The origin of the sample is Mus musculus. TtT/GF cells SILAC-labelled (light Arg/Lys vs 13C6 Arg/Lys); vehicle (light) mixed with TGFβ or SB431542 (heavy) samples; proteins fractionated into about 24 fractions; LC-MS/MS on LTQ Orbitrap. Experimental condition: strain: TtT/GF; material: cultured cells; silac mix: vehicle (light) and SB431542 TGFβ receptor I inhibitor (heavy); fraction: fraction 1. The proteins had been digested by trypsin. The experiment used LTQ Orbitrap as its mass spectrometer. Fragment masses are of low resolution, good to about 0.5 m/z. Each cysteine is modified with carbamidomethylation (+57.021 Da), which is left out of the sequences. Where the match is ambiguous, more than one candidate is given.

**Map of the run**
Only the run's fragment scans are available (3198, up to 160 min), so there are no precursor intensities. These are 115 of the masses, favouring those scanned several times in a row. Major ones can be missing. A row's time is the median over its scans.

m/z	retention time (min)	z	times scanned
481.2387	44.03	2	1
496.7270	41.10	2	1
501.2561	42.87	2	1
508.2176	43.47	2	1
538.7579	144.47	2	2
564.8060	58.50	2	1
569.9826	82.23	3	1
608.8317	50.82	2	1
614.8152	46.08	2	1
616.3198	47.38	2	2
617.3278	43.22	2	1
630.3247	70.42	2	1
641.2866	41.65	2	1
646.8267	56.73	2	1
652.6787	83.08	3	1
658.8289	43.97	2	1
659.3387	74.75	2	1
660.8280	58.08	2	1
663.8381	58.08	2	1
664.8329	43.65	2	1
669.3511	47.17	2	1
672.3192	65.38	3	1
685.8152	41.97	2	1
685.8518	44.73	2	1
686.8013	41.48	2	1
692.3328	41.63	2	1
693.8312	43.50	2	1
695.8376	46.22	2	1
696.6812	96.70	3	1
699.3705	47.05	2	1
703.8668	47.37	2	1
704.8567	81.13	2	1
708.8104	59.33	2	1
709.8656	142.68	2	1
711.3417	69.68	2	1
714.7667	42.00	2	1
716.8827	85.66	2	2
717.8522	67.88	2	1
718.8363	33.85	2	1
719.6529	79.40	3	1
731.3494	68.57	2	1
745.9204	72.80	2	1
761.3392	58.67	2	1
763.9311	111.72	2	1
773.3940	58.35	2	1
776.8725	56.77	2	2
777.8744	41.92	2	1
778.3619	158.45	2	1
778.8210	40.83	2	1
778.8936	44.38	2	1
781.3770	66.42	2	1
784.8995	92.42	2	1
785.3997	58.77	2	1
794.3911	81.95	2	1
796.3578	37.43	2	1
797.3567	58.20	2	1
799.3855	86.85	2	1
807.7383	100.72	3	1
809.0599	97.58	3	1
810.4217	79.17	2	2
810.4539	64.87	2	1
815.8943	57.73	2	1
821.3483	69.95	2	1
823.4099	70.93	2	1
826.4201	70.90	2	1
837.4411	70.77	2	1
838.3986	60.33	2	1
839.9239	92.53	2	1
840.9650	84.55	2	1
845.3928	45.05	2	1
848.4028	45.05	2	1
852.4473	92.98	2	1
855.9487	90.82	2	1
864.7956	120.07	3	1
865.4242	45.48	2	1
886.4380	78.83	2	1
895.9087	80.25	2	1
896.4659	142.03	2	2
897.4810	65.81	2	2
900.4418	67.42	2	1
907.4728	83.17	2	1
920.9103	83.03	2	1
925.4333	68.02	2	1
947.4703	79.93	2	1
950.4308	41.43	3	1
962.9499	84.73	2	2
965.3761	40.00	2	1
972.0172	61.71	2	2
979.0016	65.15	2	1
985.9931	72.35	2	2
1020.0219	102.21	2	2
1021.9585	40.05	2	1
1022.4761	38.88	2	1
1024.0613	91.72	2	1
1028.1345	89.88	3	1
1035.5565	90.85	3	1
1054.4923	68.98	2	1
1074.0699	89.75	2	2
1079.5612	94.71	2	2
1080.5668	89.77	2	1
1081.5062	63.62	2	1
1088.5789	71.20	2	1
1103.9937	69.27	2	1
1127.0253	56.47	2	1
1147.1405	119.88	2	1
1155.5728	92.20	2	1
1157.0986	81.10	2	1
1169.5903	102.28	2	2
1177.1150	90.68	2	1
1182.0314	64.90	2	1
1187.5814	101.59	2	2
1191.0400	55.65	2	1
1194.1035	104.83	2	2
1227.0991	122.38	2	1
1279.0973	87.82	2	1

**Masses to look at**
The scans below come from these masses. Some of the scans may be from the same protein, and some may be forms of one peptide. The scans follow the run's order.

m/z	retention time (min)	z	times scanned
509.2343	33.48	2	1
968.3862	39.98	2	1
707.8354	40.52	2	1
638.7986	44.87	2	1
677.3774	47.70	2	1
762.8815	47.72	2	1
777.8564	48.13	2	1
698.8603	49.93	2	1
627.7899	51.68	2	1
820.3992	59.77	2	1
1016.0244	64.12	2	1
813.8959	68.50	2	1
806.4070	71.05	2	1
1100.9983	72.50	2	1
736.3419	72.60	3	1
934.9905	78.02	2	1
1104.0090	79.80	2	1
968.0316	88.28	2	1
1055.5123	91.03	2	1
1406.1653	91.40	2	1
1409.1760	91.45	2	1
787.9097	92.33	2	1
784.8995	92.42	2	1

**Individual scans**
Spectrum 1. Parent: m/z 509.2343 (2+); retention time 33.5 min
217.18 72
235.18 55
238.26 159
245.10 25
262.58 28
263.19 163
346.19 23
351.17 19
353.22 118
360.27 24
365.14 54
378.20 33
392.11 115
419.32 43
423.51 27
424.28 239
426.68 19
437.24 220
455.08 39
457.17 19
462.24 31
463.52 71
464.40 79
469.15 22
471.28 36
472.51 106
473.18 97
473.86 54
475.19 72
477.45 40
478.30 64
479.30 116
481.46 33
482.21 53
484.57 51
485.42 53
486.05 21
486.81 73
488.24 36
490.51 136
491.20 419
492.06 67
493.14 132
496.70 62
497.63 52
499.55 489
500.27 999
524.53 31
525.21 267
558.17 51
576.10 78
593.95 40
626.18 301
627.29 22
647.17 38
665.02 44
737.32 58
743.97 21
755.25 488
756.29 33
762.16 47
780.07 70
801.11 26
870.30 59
Ranking:
1. FDETTADGR(+6), 0.99
From: Fatty acid-binding protein 5 (Fabp5, Q05816)
Assigned peaks:
* 235.18 = a2+
* 238.26 = y2+
* 245.10 = b2-H2O+
* 263.19 = b2+ or y5++
* 353.22 = y3+
* 392.11 = b3+
* 424.28 = y4+
* 475.19 = b4-H2O+
* 493.14 = b4+
* 500.27 = parent-H2O++
* 525.21 = y5+
* 576.10 = b5-H2O+
* 626.18 = y6+
* 627.29 = y6+ isotope
* 647.17 = b6-H2O+
* 737.32 = y7-H2O+
* 755.25 = y7+
* 756.29 = y7+ isotope
* 762.16 = b7-H2O+
* 870.30 = y8+

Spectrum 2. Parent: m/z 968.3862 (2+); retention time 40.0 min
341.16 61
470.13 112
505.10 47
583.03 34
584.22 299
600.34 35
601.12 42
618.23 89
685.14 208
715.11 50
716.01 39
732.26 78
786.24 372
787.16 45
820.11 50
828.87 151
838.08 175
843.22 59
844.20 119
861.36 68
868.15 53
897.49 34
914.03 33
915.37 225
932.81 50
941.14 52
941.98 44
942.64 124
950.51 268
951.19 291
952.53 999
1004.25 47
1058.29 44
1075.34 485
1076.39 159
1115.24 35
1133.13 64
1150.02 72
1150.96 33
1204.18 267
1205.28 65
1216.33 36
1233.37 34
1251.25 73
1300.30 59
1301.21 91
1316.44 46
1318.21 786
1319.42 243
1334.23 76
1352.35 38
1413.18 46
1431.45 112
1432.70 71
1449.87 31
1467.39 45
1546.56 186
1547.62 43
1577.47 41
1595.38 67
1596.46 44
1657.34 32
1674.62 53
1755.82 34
Ranking:
1. TCQDINECETTNECR(+6), 0.99
From: EGF-containing fibulin-like extracellular matrix protein 1 (Efemp1, Q8BPB5)
Assigned peaks:
* 341.16 = y2+
* 470.13 = y3+
* 505.10 = b4+
* 584.22 = y4+
* 600.34 = b5-H2O+
* 601.12 = b5-NH3+
* 618.23 = b5+
* 685.14 = y5+
* 715.11 = b6-NH3+
* 732.26 = b6+
* 786.24 = y6+
* 787.16 = y6+ isotope
* 828.87 = y13-H2O++
* 838.08 = y13++
* 843.22 = b7-H2O+
* 844.20 = b7-NH3+
* 861.36 = b7+
* 915.37 = y7+
* 1004.25 = b8-NH3+
* 1058.29 = y8-NH3+
* 1075.34 = y8+
* 1076.39 = y8+ isotope
* 1204.18 = y9+
* 1205.28 = y9+ isotope
* 1233.37 = b10-H2O+
* 1251.25 = b10+
* 1300.30 = y10-H2O+
* 1318.21 = y10+
* 1352.35 = b11+
* 1431.45 = y11+
* 1546.56 = y12+
* 1547.62 = y12+ isotope
* 1577.47 = b13-H2O+
* 1595.38 = b13+
* 1596.46 = b13+ isotope
* 1674.62 = y13+

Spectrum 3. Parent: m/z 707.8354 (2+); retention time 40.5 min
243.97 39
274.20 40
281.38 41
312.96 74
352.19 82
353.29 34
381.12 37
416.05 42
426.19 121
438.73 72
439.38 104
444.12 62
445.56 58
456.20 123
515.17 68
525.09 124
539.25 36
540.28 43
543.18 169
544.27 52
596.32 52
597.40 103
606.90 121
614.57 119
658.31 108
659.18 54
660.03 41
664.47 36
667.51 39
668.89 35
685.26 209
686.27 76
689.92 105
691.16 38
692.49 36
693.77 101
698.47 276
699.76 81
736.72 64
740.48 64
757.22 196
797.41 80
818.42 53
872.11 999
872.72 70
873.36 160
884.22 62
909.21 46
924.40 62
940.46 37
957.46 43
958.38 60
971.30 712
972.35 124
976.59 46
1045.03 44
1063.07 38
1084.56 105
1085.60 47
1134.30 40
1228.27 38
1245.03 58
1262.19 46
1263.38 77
Ranking:
1. SDGALVDCGTSAQK(+6), 0.99
From: Sepiapterin reductase (Spr, Q64105)
Assigned peaks:
* 312.96 = b4-H2O+
* 352.19 = y3+
* 416.05 = a5+
* 426.19 = b5-H2O+
* 439.38 = y4+
* 444.12 = b5+
* 515.17 = a6+
* 525.09 = b6-H2O+
* 540.28 = y5+
* 543.18 = b6+
* 544.27 = b6+ isotope
* 597.40 = y6+
* 606.90 = y12++
* 658.31 = b7+
* 659.18 = b7+ isotope
* 664.47 = y13++
* 699.76 = parent-NH3++
* 757.22 = y7+
* 818.42 = b8+
* 872.11 = y8+
* 958.38 = b10-H2O+
* 971.30 = y9+
* 972.35 = y9+ isotope
* 1084.56 = y10+
* 1085.60 = y10+ isotope
* 1134.30 = b12+

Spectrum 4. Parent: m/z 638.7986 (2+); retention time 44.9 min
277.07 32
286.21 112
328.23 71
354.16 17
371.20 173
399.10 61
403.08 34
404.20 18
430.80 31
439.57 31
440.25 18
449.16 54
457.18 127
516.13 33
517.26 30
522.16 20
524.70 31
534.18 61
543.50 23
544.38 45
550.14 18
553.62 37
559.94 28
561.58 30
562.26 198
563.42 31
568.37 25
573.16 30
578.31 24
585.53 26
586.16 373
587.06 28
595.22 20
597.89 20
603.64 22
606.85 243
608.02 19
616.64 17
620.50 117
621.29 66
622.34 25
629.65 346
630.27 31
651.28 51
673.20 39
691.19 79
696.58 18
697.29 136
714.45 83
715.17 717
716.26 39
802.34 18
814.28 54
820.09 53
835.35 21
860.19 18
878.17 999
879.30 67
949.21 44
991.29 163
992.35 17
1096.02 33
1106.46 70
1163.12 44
Ranking:
1. LGDLYEEEM(ox)R(+6), 0.99
From: Vimentin (Vim, P20152)
Assigned peaks:
* 286.21 = b3+
* 328.23 = y2+
* 371.20 = a4+
* 399.10 = b4+
* 439.57 = y6++
* 457.18 = y3+
* 534.18 = a5+
* 553.62 = y8++
* 562.26 = b5+
* 563.42 = b5+ isotope
* 586.16 = y4+
* 587.06 = y4+ isotope
* 629.65 = parent-H2O++
* 673.20 = b6-H2O+
* 691.19 = b6+
* 697.29 = y5-H2O+
* 715.17 = y5+
* 716.26 = y5+ isotope
* 802.34 = b7-H2O+
* 878.17 = y6+
* 879.30 = y6+ isotope
* 949.21 = b8+
* 991.29 = y7+
* 992.35 = y7+ isotope
* 1106.46 = y8+

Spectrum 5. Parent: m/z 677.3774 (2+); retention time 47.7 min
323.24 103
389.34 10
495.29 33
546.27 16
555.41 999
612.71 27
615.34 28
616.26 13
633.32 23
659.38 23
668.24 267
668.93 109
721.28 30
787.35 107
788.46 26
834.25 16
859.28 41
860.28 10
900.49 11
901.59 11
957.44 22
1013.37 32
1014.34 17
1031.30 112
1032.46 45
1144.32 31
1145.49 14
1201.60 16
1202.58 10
Ranking:
1. EDLR(+6)LPEGDLGK(+6), 0.99
From: Eukaryotic translation initiation factor 5A-1 (Eif5a, P63242)
Assigned peaks:
* 323.24 = y3+
* 495.29 = y5+
* 555.41 = y10++
* 612.71 = y11++
* 615.34 = b5-H2O+
* 633.32 = b5+
* 668.24 = parent-H2O++
* 721.28 = y7+
* 859.28 = b7+
* 860.28 = b7+ isotope
* 1013.37 = b9-H2O+
* 1031.30 = b9+
* 1032.46 = b9+ isotope
* 1144.32 = b10+
* 1145.49 = b10+ isotope
* 1201.60 = b11+
* 1202.58 = b11+ isotope

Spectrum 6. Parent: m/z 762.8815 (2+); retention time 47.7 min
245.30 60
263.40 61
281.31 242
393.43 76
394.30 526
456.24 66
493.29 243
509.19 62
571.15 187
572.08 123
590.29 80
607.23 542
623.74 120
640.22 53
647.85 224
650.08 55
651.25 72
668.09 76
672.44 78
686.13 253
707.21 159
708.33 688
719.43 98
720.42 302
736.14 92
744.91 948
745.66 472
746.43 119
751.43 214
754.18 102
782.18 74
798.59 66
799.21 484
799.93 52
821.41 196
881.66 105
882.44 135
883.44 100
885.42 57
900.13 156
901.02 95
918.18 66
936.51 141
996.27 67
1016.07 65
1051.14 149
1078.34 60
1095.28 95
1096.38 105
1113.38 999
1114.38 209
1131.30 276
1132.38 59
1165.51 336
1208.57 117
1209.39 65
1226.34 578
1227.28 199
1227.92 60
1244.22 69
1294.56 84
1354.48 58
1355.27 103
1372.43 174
Ranking:
1. ETENDDLTNVIQK(+6), 0.99
From: Importin-7 (Ipo7, Q9EPL8)
Assigned peaks:
* 281.31 = y2+
* 394.30 = y3+
* 456.24 = b4-H2O+
* 493.29 = y4+
* 571.15 = b5-H2O+
* 590.29 = y5-NH3+
* 607.23 = y5+
* 647.85 = y11++
* 686.13 = b6-H2O+
* 708.33 = y6+
* 799.21 = b7-H2O+
* 821.41 = y7+
* 900.13 = b8-H2O+
* 901.02 = b8-H2O+ isotope
* 918.18 = b8+
* 936.51 = y8+
* 1113.38 = b10-H2O+
* 1131.30 = b10+
* 1132.38 = b10+ isotope
* 1165.51 = y10+
* 1226.34 = b11-H2O+
* 1227.28 = b11-H2O+ isotope
* 1294.56 = y11+
* 1354.48 = b12-H2O+
* 1372.43 = b12+

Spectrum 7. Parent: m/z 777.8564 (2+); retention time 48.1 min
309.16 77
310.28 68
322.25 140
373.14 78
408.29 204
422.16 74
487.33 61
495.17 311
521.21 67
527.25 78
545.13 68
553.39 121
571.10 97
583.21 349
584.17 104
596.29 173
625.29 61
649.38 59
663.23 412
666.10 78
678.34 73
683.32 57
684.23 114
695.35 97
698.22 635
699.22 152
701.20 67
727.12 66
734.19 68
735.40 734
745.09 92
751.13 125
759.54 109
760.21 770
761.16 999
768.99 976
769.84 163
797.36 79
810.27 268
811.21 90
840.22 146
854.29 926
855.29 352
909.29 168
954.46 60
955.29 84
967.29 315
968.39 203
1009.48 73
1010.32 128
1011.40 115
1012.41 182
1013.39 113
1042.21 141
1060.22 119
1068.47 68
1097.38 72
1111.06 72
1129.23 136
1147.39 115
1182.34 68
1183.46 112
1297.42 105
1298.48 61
Ranking:
1. CPDNTLGVDCIER(+6), 0.99
From: Nidogen-1 (Nid1, P10493)
Assigned peaks:
* 373.14 = b3+
* 571.10 = b5-NH3+
* 583.21 = y4+
* 584.17 = y4+ isotope
* 649.38 = y11++
* 683.32 = b6-H2O+
* 684.23 = b6-NH3+
* 698.22 = y5+
* 699.22 = y5+ isotope
* 701.20 = b6+
* 768.99 = parent-H2O++
* 797.36 = y6+
* 840.22 = b8-NH3+
* 854.29 = y7+
* 855.29 = y7+ isotope
* 954.46 = b9-H2O+
* 955.29 = b9-NH3+
* 967.29 = y8+
* 968.39 = y8+ isotope
* 1068.47 = y9+
* 1182.34 = y10+
* 1297.42 = y11+
* 1298.48 = y11+ isotope

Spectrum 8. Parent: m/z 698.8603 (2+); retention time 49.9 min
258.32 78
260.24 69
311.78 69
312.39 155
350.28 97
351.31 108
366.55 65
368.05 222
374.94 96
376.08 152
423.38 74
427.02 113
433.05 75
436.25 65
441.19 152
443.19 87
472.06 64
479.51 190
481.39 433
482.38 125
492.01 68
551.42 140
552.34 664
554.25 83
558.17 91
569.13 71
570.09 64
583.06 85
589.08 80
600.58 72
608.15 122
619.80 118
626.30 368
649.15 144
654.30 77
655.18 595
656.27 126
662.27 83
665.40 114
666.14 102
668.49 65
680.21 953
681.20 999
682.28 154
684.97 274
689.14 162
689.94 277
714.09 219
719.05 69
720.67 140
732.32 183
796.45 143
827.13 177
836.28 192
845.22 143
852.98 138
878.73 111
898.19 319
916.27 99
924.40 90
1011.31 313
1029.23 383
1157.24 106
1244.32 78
Ranking:
1. EVDEQMLAIQSK(+6), 0.99
From: Tubulin beta-3 chain (Tubb3, Q9ERD7)
Assigned peaks:
* 350.28 = y3-H2O+
* 368.05 = y3+
* 481.39 = y4+
* 482.38 = y4+ isotope
* 552.34 = y5+
* 583.06 = b5-H2O+
* 665.40 = y6+
* 689.94 = parent-H2O++
* 732.32 = b6+
* 796.45 = y7+
* 845.22 = b7+
* 916.27 = b8+
* 924.40 = y8+
* 1029.23 = b9+
* 1244.32 = b11+

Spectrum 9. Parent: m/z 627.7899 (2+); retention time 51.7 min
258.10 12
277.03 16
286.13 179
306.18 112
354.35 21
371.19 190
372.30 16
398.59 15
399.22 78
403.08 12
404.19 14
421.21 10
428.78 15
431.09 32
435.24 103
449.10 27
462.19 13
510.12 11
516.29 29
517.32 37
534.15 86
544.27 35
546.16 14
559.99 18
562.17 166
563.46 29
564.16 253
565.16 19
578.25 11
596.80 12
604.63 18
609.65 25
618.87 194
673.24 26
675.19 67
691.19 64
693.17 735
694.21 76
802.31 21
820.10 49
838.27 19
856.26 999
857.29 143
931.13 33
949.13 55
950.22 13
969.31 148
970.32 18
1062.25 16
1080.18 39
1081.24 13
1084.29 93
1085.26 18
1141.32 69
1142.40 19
Against scan 4, this peptide measures about 22.02 Da lighter. Recurring here: scan 4's b3+, b4+, b5+, b6+ and b8+. Moved by the same mass: that scan's y2+ to 306.18, y3+ to 435.24, y4+ to 564.16, y5+ to 693.17, y6+ to 856.26.
Ranking:
1. LGDLYEEEMR, 0.99
From: Vimentin (Vim, P20152)
Assigned peaks:
* 286.13 = b3+
* 306.18 = y2+
* 371.19 = a4+
* 399.22 = b4+
* 435.24 = y3+
* 544.27 = b5-H2O+
* 562.17 = b5+
* 564.16 = y4+
* 565.16 = y4+ isotope
* 618.87 = parent-H2O++
* 673.24 = b6-H2O+
* 675.19 = y5-H2O+
* 691.19 = b6+
* 693.17 = y5+
* 694.21 = y5+ isotope
* 802.31 = b7-H2O+
* 820.10 = b7+
* 856.26 = y6+
* 857.29 = y6+ isotope
* 931.13 = b8-H2O+
* 949.13 = b8+
* 950.22 = b8+ isotope
* 969.31 = y7+
* 970.32 = y7+ isotope
* 1080.18 = b9+
* 1081.24 = b9+ isotope
* 1084.29 = y8+
* 1085.26 = y8+ isotope
* 1141.32 = y9+
* 1142.40 = y9+ isotope

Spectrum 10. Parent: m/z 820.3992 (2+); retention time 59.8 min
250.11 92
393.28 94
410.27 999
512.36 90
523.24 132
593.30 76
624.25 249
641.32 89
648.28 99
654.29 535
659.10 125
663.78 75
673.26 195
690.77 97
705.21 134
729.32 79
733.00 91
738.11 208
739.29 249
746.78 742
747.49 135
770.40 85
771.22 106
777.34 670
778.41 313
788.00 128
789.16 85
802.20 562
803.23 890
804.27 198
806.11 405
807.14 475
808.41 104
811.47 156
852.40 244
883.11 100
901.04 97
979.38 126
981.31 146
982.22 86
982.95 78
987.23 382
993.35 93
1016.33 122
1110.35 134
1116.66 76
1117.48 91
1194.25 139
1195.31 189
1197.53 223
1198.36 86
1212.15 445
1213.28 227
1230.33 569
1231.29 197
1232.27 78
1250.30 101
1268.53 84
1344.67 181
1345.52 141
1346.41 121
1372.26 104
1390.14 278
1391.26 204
Ranking:
1. ELEASEELDTICPK(+6), 0.99
From: Glutaredoxin-3 (Glrx3, Q9CQM9)
Assigned peaks:
* 250.11 = y2+
* 410.27 = y3+
* 523.24 = y4+
* 624.25 = y5+
* 659.10 = b6+
* 739.29 = y6+
* 746.78 = y13-H2O++
* 811.47 = parent-H2O++
* 852.40 = y7+
* 981.31 = y8+
* 982.22 = y8+ isotope
* 1016.33 = b9+
* 1110.35 = y9+
* 1117.48 = b10+
* 1197.53 = y10+
* 1198.36 = y10+ isotope
* 1268.53 = y11+

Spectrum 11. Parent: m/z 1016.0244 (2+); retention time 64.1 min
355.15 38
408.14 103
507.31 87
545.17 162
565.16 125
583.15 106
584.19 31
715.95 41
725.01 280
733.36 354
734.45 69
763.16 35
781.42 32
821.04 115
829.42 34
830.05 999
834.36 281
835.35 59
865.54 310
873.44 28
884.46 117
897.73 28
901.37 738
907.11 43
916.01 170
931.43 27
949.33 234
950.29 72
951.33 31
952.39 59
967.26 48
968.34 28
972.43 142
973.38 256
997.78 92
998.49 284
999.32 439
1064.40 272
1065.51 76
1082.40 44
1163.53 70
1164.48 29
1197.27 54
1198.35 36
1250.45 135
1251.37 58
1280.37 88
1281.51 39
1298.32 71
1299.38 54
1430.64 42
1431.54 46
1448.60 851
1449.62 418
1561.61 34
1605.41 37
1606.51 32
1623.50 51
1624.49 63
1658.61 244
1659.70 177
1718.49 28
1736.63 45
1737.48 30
Ranking:
1. AETAPLPTSVDDTPEVLNR(+6), 0.99
From: Phosphatidate cytidylyltransferase 2 (Cds2, Q99L43)
Assigned peaks:
* 355.15 = b4-H2O+
* 408.14 = y3+
* 507.31 = y4+
* 565.16 = b6-H2O+
* 583.15 = b6+
* 584.19 = b6+ isotope
* 725.01 = y13++
* 733.36 = y6+
* 734.45 = y6+ isotope
* 763.16 = b8-H2O+
* 821.04 = y15-H2O++
* 830.05 = y15++
* 834.36 = y7+
* 835.35 = y7+ isotope
* 865.54 = y16++
* 916.01 = y17++
* 931.43 = y8-H2O+
* 949.33 = y8+
* 950.29 = y8+ isotope
* 967.26 = b10+
* 968.34 = b10+ isotope
* 1064.40 = y9+
* 1065.51 = y9+ isotope
* 1082.40 = b11+
* 1163.53 = y10+
* 1164.48 = y10+ isotope
* 1250.45 = y11+
* 1251.37 = y11+ isotope
* 1280.37 = b13-H2O+
* 1430.64 = y13-H2O+
* 1431.54 = y13-NH3+
* 1448.60 = y13+
* 1449.62 = y13+ isotope
* 1561.61 = y14+
* 1658.61 = y15+
* 1659.70 = y15+ isotope
* 1736.63 = b17+
* 1737.48 = b17+ isotope

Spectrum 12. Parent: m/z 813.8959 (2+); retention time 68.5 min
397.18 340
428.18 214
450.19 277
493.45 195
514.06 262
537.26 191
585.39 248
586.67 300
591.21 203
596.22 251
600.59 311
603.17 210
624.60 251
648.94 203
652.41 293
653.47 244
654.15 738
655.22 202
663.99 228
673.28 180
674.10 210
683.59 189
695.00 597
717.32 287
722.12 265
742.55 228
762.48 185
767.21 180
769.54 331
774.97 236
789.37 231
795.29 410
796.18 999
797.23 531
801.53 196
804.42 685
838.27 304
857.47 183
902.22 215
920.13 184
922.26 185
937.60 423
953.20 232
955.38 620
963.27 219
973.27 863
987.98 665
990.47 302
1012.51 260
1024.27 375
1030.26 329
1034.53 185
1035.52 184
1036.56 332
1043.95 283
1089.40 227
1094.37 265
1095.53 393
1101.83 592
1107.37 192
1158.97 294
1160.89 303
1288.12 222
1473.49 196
Ranking:
1. MATEVAADALGEEWK(+6), 0.99
From: Small ribosomal subunit protein eS6 (Rps6, P62754)
Assigned peaks:
* 514.06 = b5-H2O+
* 603.17 = b6+
* 654.15 = y5+
* 655.22 = y5+ isotope
* 674.10 = b7+
* 767.21 = y6+
* 789.37 = b8+
* 804.42 = parent-H2O++
* 838.27 = y7+
* 953.20 = y8+
* 955.38 = b10-H2O+
* 973.27 = b10+
* 1024.27 = y9+
* 1030.26 = b11+
* 1095.53 = y10+

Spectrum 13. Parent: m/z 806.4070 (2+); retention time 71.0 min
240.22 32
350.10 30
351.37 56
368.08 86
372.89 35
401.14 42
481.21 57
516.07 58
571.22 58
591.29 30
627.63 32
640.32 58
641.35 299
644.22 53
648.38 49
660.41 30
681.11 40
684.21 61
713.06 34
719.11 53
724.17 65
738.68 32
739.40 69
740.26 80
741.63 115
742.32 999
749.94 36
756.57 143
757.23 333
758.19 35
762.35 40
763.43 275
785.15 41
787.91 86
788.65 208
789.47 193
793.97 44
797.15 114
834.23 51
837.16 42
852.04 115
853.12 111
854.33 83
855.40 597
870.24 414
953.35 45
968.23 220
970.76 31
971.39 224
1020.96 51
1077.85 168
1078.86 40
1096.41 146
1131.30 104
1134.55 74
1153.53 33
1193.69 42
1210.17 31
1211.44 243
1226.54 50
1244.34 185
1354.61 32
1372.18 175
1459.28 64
Ranking:
1. GEDVDQLITCIQSK(+6), 0.99
From: Pyridoxal-dependent decarboxylase domain-containing protein 1 (Pdxdc1, Q99K01)
Assigned peaks:
* 240.22 = y2+
* 350.10 = y3-H2O+
* 368.08 = y3+
* 372.89 = a4+
* 401.14 = b4+
* 481.21 = y4+
* 516.07 = b5+
* 641.35 = y5+
* 644.22 = b6+
* 724.17 = y6-H2O+
* 740.26 = b7-NH3+
* 742.32 = y6+
* 757.23 = b7+
* 758.19 = b7+ isotope
* 797.15 = parent-H2O++
* 837.16 = y7-H2O+
* 852.04 = b8-H2O+
* 855.40 = y7+
* 870.24 = b8+
* 953.35 = b9-H2O+
* 968.23 = y8+
* 971.39 = b9+
* 1096.41 = y9+
* 1131.30 = b10+
* 1211.44 = y10+
* 1226.54 = b11-H2O+
* 1244.34 = b11+
* 1354.61 = b12-H2O+

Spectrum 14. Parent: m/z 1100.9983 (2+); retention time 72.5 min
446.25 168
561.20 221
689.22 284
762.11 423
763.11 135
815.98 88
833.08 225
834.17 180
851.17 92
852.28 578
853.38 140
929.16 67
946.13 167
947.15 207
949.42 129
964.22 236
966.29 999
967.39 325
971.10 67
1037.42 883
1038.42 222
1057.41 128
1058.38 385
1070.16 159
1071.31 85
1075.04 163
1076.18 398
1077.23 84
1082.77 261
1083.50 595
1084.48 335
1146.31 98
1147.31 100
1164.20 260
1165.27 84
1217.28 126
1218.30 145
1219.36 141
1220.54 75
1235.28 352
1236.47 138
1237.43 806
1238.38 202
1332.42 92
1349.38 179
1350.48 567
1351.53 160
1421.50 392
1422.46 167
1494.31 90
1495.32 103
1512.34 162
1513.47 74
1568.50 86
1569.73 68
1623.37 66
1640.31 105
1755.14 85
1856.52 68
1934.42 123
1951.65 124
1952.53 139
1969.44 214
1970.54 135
Ranking:
1. EMEENFALEAANYQDTIGR, 0.99
From: Vimentin (Vim, P20152)
Assigned peaks:
* 446.25 = y4+
* 561.20 = y5+
* 689.22 = y6+
* 762.11 = b6-H2O+
* 833.08 = b7-H2O+
* 851.17 = b7+
* 852.28 = y7+
* 853.38 = y7+ isotope
* 946.13 = b8-H2O+
* 947.15 = b8-NH3+
* 964.22 = b8+
* 966.29 = y8+
* 967.39 = y8+ isotope
* 971.10 = y17++
* 1037.42 = y9+
* 1038.42 = y9+ isotope
* 1146.31 = b10-H2O+
* 1147.31 = b10-NH3+
* 1164.20 = b10+
* 1165.27 = b10+ isotope
* 1217.28 = b11-H2O+
* 1218.30 = b11-NH3+
* 1235.28 = b11+
* 1236.47 = b11+ isotope
* 1237.43 = y11+
* 1238.38 = y11+ isotope
* 1332.42 = b12-NH3+
* 1349.38 = b12+
* 1350.48 = y12+
* 1351.53 = y12+ isotope
* 1421.50 = y13+
* 1422.46 = y13+ isotope
* 1512.34 = b13+
* 1513.47 = b13+ isotope
* 1568.50 = y14+
* 1623.37 = b14-NH3+
* 1856.52 = b16+
* 1951.65 = b17-H2O+
* 1952.53 = b17-H2O+ isotope

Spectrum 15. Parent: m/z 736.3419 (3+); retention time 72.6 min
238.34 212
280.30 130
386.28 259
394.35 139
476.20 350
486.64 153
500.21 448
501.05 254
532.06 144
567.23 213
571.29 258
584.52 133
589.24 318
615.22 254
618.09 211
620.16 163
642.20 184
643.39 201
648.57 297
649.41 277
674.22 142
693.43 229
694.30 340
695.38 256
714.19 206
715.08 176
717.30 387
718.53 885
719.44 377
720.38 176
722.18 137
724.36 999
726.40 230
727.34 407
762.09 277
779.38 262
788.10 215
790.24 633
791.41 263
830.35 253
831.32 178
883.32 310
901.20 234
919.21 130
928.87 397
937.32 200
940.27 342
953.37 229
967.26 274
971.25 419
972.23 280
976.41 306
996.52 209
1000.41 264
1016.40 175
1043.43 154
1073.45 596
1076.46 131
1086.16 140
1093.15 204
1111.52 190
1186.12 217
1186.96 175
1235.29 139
Ranking:
1. EMEENFALEAANYQDTIGR(+6), 0.70
2. anything else, 0.30
From: Vimentin (Vim, P20152), if the peptide is right
Assigned peaks:
* 238.34 = y2+
* 567.23 = y5+
* 615.22 = b5-H2O+
* 788.10 = y14++
* 928.87 = b16++
* 976.41 = b17-H2O++
* 1043.43 = y9+

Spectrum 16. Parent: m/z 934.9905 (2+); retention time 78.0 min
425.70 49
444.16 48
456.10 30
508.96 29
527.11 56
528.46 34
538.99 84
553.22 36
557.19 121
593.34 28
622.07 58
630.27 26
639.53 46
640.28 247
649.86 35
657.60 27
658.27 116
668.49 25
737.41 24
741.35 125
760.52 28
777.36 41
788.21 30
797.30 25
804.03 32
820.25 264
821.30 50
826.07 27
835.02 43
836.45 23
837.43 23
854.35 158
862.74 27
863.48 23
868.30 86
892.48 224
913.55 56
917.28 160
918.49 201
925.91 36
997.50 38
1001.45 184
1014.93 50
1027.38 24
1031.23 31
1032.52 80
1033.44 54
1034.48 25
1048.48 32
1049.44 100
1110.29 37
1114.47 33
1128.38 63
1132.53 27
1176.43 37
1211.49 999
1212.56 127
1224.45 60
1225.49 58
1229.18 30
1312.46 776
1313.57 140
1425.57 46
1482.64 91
Ranking:
1. LSDAGITPLFLTSQEDR(+6), 0.99
From: Collagen alpha-3(VI) chain (Col6a3, E9PWQ3)
Assigned peaks:
* 444.16 = b5+
* 538.99 = b6-H2O+
* 553.22 = y4+
* 557.19 = b6+
* 630.27 = a7+
* 640.28 = y5+ or b7-H2O+
* 658.27 = b7+
* 737.41 = b8-H2O+
* 741.35 = y6+
* 777.36 = y14++
* 835.02 = y15++
* 837.43 = y7-NH3+
* 854.35 = y7+
* 868.30 = b9+
* 925.91 = parent-H2O++
* 997.50 = b10-H2O+
* 1001.45 = y8+
* 1114.47 = y9+
* 1128.38 = b11+
* 1211.49 = y10+
* 1212.56 = y10+ isotope
* 1312.46 = y11+
* 1313.57 = y11+ isotope
* 1425.57 = y12+
* 1482.64 = y13+

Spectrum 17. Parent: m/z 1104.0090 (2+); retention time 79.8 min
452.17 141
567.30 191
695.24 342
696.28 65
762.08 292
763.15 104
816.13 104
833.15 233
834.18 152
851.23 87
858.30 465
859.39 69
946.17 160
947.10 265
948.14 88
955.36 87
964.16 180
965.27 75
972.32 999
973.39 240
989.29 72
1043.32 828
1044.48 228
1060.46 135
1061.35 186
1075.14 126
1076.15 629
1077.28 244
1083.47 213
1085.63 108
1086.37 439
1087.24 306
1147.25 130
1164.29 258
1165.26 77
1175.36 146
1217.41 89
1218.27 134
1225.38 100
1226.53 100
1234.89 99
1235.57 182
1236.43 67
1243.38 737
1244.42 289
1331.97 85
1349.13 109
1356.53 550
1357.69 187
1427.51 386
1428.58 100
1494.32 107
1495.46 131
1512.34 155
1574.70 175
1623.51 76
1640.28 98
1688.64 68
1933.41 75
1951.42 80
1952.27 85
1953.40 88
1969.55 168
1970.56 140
Compared with scan 14, this peptide measures about 6.02 Da heavier. Shared peaks include scan 14's b7+, b8+, b10+, b11+ and b13+. Moved by the same mass: scan 14's y4+ to 452.17, y5+ to 567.30, y6+ to 695.24, y7+ to 858.30, y8+ to 972.32.
Ranking:
1. EMEENFALEAANYQDTIGR(+6), 0.99
From: Vimentin (Vim, P20152)
Assigned peaks:
* 452.17 = y4+
* 567.30 = y5+
* 695.24 = y6+
* 696.28 = y6+ isotope
* 762.08 = b6-H2O+
* 833.15 = b7-H2O+
* 851.23 = b7+
* 858.30 = y7+
* 859.39 = y7+ isotope
* 946.17 = b8-H2O+
* 947.10 = b8-NH3+
* 948.14 = b8-NH3+ isotope
* 955.36 = y8-NH3+
* 964.16 = b8+
* 965.27 = b8+ isotope
* 972.32 = y8+
* 973.39 = y8+ isotope
* 1043.32 = y9+
* 1044.48 = y9+ isotope
* 1147.25 = b10-NH3+
* 1164.29 = b10+
* 1165.26 = b10+ isotope
* 1217.41 = b11-H2O+
* 1218.27 = b11-NH3+
* 1225.38 = y11-H2O+
* 1235.57 = b11+
* 1236.43 = b11+ isotope
* 1243.38 = y11+
* 1244.42 = y11+ isotope
* 1356.53 = y12+
* 1357.69 = y12+ isotope
* 1427.51 = y13+
* 1428.58 = y13+ isotope
* 1495.46 = b13-NH3+
* 1512.34 = b13+
* 1574.70 = y14+
* 1623.51 = b14-NH3+
* 1688.64 = y15+
* 1969.55 = b17+
* 1970.56 = b17+ isotope

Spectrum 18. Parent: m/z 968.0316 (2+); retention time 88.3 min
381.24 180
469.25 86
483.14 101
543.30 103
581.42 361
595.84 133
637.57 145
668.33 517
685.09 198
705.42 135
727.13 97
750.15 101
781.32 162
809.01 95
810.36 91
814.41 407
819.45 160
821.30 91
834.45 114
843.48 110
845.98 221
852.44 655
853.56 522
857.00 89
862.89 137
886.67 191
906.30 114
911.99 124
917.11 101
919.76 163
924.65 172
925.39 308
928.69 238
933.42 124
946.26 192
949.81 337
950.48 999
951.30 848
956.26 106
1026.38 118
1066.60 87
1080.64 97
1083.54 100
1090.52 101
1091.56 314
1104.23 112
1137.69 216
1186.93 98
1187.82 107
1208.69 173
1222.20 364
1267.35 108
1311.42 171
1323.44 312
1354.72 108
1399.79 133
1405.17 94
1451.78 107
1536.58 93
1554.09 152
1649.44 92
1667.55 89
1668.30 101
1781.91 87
Ranking:
1. IIQEQDAGLDALSSIISR(+6), 0.99
From: Syntaxin-8 (Stx8, O88983)
Assigned peaks:
* 381.24 = y3+
* 581.42 = y5+
* 668.33 = y6+
* 727.13 = b6+
* 781.32 = b7-NH3+ or y7+
* 834.45 = y8-H2O+
* 852.44 = y8+
* 950.48 = b9-H2O+ or y9-NH3+
* 1066.60 = b10-NH3+
* 1080.64 = y10+
* 1083.54 = b10+
* 1137.69 = y11+
* 1208.69 = y12+
* 1323.44 = y13+
* 1354.72 = b13+
* 1451.78 = y14+

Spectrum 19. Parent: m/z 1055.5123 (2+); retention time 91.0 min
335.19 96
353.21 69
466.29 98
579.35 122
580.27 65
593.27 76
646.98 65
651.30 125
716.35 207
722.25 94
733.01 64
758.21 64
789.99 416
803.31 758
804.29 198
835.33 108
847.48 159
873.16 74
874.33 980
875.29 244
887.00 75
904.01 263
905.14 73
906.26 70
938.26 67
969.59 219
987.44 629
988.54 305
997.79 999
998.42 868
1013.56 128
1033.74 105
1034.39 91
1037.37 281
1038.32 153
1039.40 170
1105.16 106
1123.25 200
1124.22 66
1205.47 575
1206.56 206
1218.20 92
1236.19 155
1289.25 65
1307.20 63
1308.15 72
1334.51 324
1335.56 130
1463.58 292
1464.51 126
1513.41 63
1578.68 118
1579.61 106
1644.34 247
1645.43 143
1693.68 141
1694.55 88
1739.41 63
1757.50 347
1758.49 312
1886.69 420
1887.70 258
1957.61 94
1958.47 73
Ranking:
1. DGMLDDEEFALASHLIEAK(+6), 0.99
From: EH domain-containing protein 2 (Ehd2, Q8BH64)
Assigned peaks:
* 353.21 = y3+
* 466.29 = y4+
* 579.35 = y5+
* 646.98 = b6+
* 716.35 = y6+
* 758.21 = b7-H2O+
* 789.99 = y14++
* 803.31 = y7+
* 804.29 = y7+ isotope
* 847.48 = y15++
* 874.33 = y8+
* 875.29 = y8+ isotope
* 887.00 = b8-H2O+
* 904.01 = y16++
* 905.14 = b8+
* 969.59 = y17++
* 987.44 = y9+
* 988.54 = y9+ isotope
* 997.79 = y18++
* 1105.16 = b10-H2O+
* 1123.25 = b10+
* 1124.22 = b10+ isotope
* 1205.47 = y11+
* 1206.56 = y11+ isotope
* 1289.25 = b12-H2O+
* 1307.20 = b12+
* 1334.51 = y12+
* 1335.56 = y12+ isotope
* 1463.58 = y13+
* 1464.51 = y13+ isotope
* 1513.41 = b14-H2O+
* 1578.68 = y14+
* 1579.61 = y14+ isotope
* 1693.68 = y15+
* 1694.55 = y15+ isotope
* 1757.50 = b16+
* 1758.49 = b16+ isotope
* 1886.69 = b17+
* 1887.70 = b17+ isotope
* 1957.61 = b18+
* 1958.47 = b18+ isotope

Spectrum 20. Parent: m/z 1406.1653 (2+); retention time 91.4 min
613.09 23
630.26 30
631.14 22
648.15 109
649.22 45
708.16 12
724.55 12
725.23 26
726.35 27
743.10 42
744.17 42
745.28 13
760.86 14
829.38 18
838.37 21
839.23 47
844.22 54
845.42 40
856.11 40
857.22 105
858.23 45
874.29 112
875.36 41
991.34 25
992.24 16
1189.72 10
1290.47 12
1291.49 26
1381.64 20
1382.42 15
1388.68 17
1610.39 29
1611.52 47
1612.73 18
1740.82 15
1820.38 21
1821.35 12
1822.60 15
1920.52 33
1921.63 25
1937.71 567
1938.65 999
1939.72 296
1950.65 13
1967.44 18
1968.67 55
Ranking:
1. SSEMNVLIPTEGGDFNEFPVPEQFK, 0.90
From: Adenylyl cyclase-associated protein 1 (Cap1, P40124)
Assigned peaks:
* 648.15 = b6+ or y5+
* 743.10 = b7-H2O+
* 744.17 = b7-NH3+
* 745.28 = b7-NH3+ isotope
* 844.22 = y7+
* 857.22 = b8-NH3+
* 858.23 = b8-NH3+ isotope
* 874.29 = b8+
* 875.36 = b8+ isotope
* 991.34 = y8+
* 992.24 = y8+ isotope
* 1381.64 = y11+
* 1937.71 = y17+
* 1950.65 = b18-NH3+

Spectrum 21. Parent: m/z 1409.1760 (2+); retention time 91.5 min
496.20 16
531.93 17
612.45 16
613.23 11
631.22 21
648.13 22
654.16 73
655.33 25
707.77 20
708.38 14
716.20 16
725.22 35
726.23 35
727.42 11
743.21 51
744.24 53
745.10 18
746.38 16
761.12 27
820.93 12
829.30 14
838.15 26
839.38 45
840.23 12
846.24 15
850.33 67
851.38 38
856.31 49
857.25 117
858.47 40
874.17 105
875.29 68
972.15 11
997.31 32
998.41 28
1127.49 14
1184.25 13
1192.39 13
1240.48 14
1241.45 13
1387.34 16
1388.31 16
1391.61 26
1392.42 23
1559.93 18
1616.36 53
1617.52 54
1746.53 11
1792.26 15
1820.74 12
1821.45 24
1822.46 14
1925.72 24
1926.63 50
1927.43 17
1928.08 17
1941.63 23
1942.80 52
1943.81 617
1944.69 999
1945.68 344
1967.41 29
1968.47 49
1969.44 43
Compared with scan 20, this peptide measures about 6.02 Da heavier. The peaks in common include scan 20's b8+. Shifted by that mass: that scan's y7+ to 850.33, y8+ to 997.31, y17+ to 1943.81.
Ranking:
1. SSEMNVLIPTEGGDFNEFPVPEQFK(+6), 0.90
From: Adenylyl cyclase-associated protein 1 (Cap1, P40124)
Assigned peaks:
* 631.22 = b6-NH3+
* 648.13 = b6+
* 654.16 = y5+
* 655.33 = y5+ isotope
* 743.21 = b7-H2O+
* 744.24 = b7-NH3+
* 745.10 = b7-NH3+ isotope
* 761.12 = b7+
* 850.33 = y7+
* 851.38 = y7+ isotope
* 856.31 = b8-H2O+
* 857.25 = b8-NH3+
* 874.17 = b8+
* 875.29 = b8+ isotope
* 997.31 = y8+
* 1925.72 = y17-H2O+
* 1926.63 = y17-NH3+
* 1927.43 = y17-NH3+ isotope
* 1943.81 = y17+

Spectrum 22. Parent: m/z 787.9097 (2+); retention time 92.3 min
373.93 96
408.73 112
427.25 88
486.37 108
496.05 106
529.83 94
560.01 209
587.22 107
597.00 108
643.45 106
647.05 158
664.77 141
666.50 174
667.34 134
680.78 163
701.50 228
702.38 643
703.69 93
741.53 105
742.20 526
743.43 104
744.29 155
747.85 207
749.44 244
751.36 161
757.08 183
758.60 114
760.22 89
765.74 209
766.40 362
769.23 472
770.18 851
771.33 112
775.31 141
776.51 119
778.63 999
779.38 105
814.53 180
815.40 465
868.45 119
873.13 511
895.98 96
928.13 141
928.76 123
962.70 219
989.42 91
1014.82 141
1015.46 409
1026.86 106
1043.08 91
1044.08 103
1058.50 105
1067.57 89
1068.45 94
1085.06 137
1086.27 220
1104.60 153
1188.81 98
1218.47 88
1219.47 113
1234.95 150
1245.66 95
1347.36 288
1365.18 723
Ranking:
1. DMLEASILDTYLGK(+6), 0.99
From: T-complex protein 1 subunit theta (Cct8, P42932)
Assigned peaks:
* 560.01 = b5+
* 587.22 = y5+
* 647.05 = b6+
* 664.77 = y12++
* 702.38 = y6+
* 742.20 = b7-H2O+
* 760.22 = b7+
* 778.63 = parent-H2O++
* 815.40 = y7+
* 873.13 = b8+
* 1015.46 = y9+
* 1068.45 = y10-H2O+
* 1086.27 = y10+
* 1347.36 = b12-H2O+

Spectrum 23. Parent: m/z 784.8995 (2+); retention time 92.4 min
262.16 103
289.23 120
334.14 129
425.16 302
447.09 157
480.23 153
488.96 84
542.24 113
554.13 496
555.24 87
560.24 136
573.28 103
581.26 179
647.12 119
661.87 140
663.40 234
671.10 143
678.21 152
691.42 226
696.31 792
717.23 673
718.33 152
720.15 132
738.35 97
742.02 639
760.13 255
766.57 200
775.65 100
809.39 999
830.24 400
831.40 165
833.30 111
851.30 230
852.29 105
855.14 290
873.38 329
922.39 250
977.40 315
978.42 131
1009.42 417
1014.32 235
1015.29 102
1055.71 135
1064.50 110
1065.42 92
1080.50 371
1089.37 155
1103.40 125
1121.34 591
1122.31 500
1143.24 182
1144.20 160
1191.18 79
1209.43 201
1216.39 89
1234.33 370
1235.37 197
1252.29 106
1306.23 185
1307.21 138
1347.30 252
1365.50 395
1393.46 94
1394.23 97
Compared with scan 22, the neutral mass is about 6.02 Da lighter. Shared peaks include that scan's b5+, b6+, b7+ and b8+. Moved by the same mass: scan 22's y5+ to 581.26, y6+ to 696.31, y7+ to 809.39, y9+ to 1009.42, y10+ to 1080.50.
Ranking:
1. DMLEASILDTYLGK, 0.99
From: T-complex protein 1 subunit theta (Cct8, P42932)
Assigned peaks:
* 480.23 = y4+
* 488.96 = b4+
* 542.24 = b5-H2O+
* 560.24 = b5+
* 581.26 = y5+
* 647.12 = b6+
* 661.87 = y12++
* 678.21 = y6-H2O+
* 696.31 = y6+
* 760.13 = b7+
* 775.65 = parent-H2O++
* 809.39 = y7+
* 873.38 = b8+
* 922.39 = y8+
* 1009.42 = y9+
* 1080.50 = y10+
* 1089.37 = b10+
* 1191.18 = y11-H2O+
* 1209.43 = y11+
* 1252.29 = b11+
* 1365.50 = b12+

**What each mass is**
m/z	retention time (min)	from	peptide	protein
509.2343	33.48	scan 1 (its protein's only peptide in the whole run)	FDETTADGR(+6)	Fabp5 (rests on one peptide)
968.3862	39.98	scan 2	TCQDINECETTNECR(+6)	Efemp1
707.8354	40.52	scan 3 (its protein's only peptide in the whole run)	SDGALVDCGTSAQK(+6)	Spr (rests on one peptide)
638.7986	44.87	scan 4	LGDLYEEEM(ox)R(+6)	Vim
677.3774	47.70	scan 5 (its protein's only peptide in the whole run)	EDLR(+6)LPEGDLGK(+6)	Eif5a (rests on one peptide)
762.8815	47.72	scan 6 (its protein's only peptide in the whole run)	ETENDDLTNVIQK(+6)	Ipo7 (rests on one peptide)
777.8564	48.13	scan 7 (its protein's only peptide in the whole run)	CPDNTLGVDCIER(+6)	Nid1 (rests on one peptide)
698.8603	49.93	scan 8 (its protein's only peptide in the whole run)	EVDEQMLAIQSK(+6)	Tubb3 (rests on one peptide)
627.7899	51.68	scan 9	LGDLYEEEMR	Vim
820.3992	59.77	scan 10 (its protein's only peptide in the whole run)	ELEASEELDTICPK(+6)	Glrx3 (rests on one peptide)
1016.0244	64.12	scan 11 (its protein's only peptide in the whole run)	AETAPLPTSVDDTPEVLNR(+6)	Cds2 (rests on one peptide)
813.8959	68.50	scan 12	MATEVAADALGEEWK(+6)	Rps6
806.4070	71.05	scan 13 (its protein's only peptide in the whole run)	GEDVDQLITCIQSK(+6)	Pdxdc1 (rests on one peptide)
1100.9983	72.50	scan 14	EMEENFALEAANYQDTIGR	Vim
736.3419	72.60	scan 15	EMEENFALEAANYQDTIGR(+6) (uncertain)	Vim, if the peptide is right
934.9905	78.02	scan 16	LSDAGITPLFLTSQEDR(+6)	Col6a3
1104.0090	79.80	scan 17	EMEENFALEAANYQDTIGR(+6)	Vim
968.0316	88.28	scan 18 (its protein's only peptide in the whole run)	IIQEQDAGLDALSSIISR(+6)	Stx8 (rests on one peptide)
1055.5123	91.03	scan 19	DGMLDDEEFALASHLIEAK(+6)	Ehd2
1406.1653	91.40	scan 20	SSEMNVLIPTEGGDFNEFPVPEQFK	Cap1
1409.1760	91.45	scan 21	SSEMNVLIPTEGGDFNEFPVPEQFK(+6)	Cap1
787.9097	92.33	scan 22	DMLEASILDTYLGK(+6)	Cct8
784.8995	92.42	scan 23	DMLEASILDTYLGK	Cct8

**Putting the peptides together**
- Scans 4, 9, 14 and 17: 2 peptides of Vimentin (Vim, P20152). These scans cover residues 146-155 and 346-364 of its 466 residues. Scan 15 may belong here too.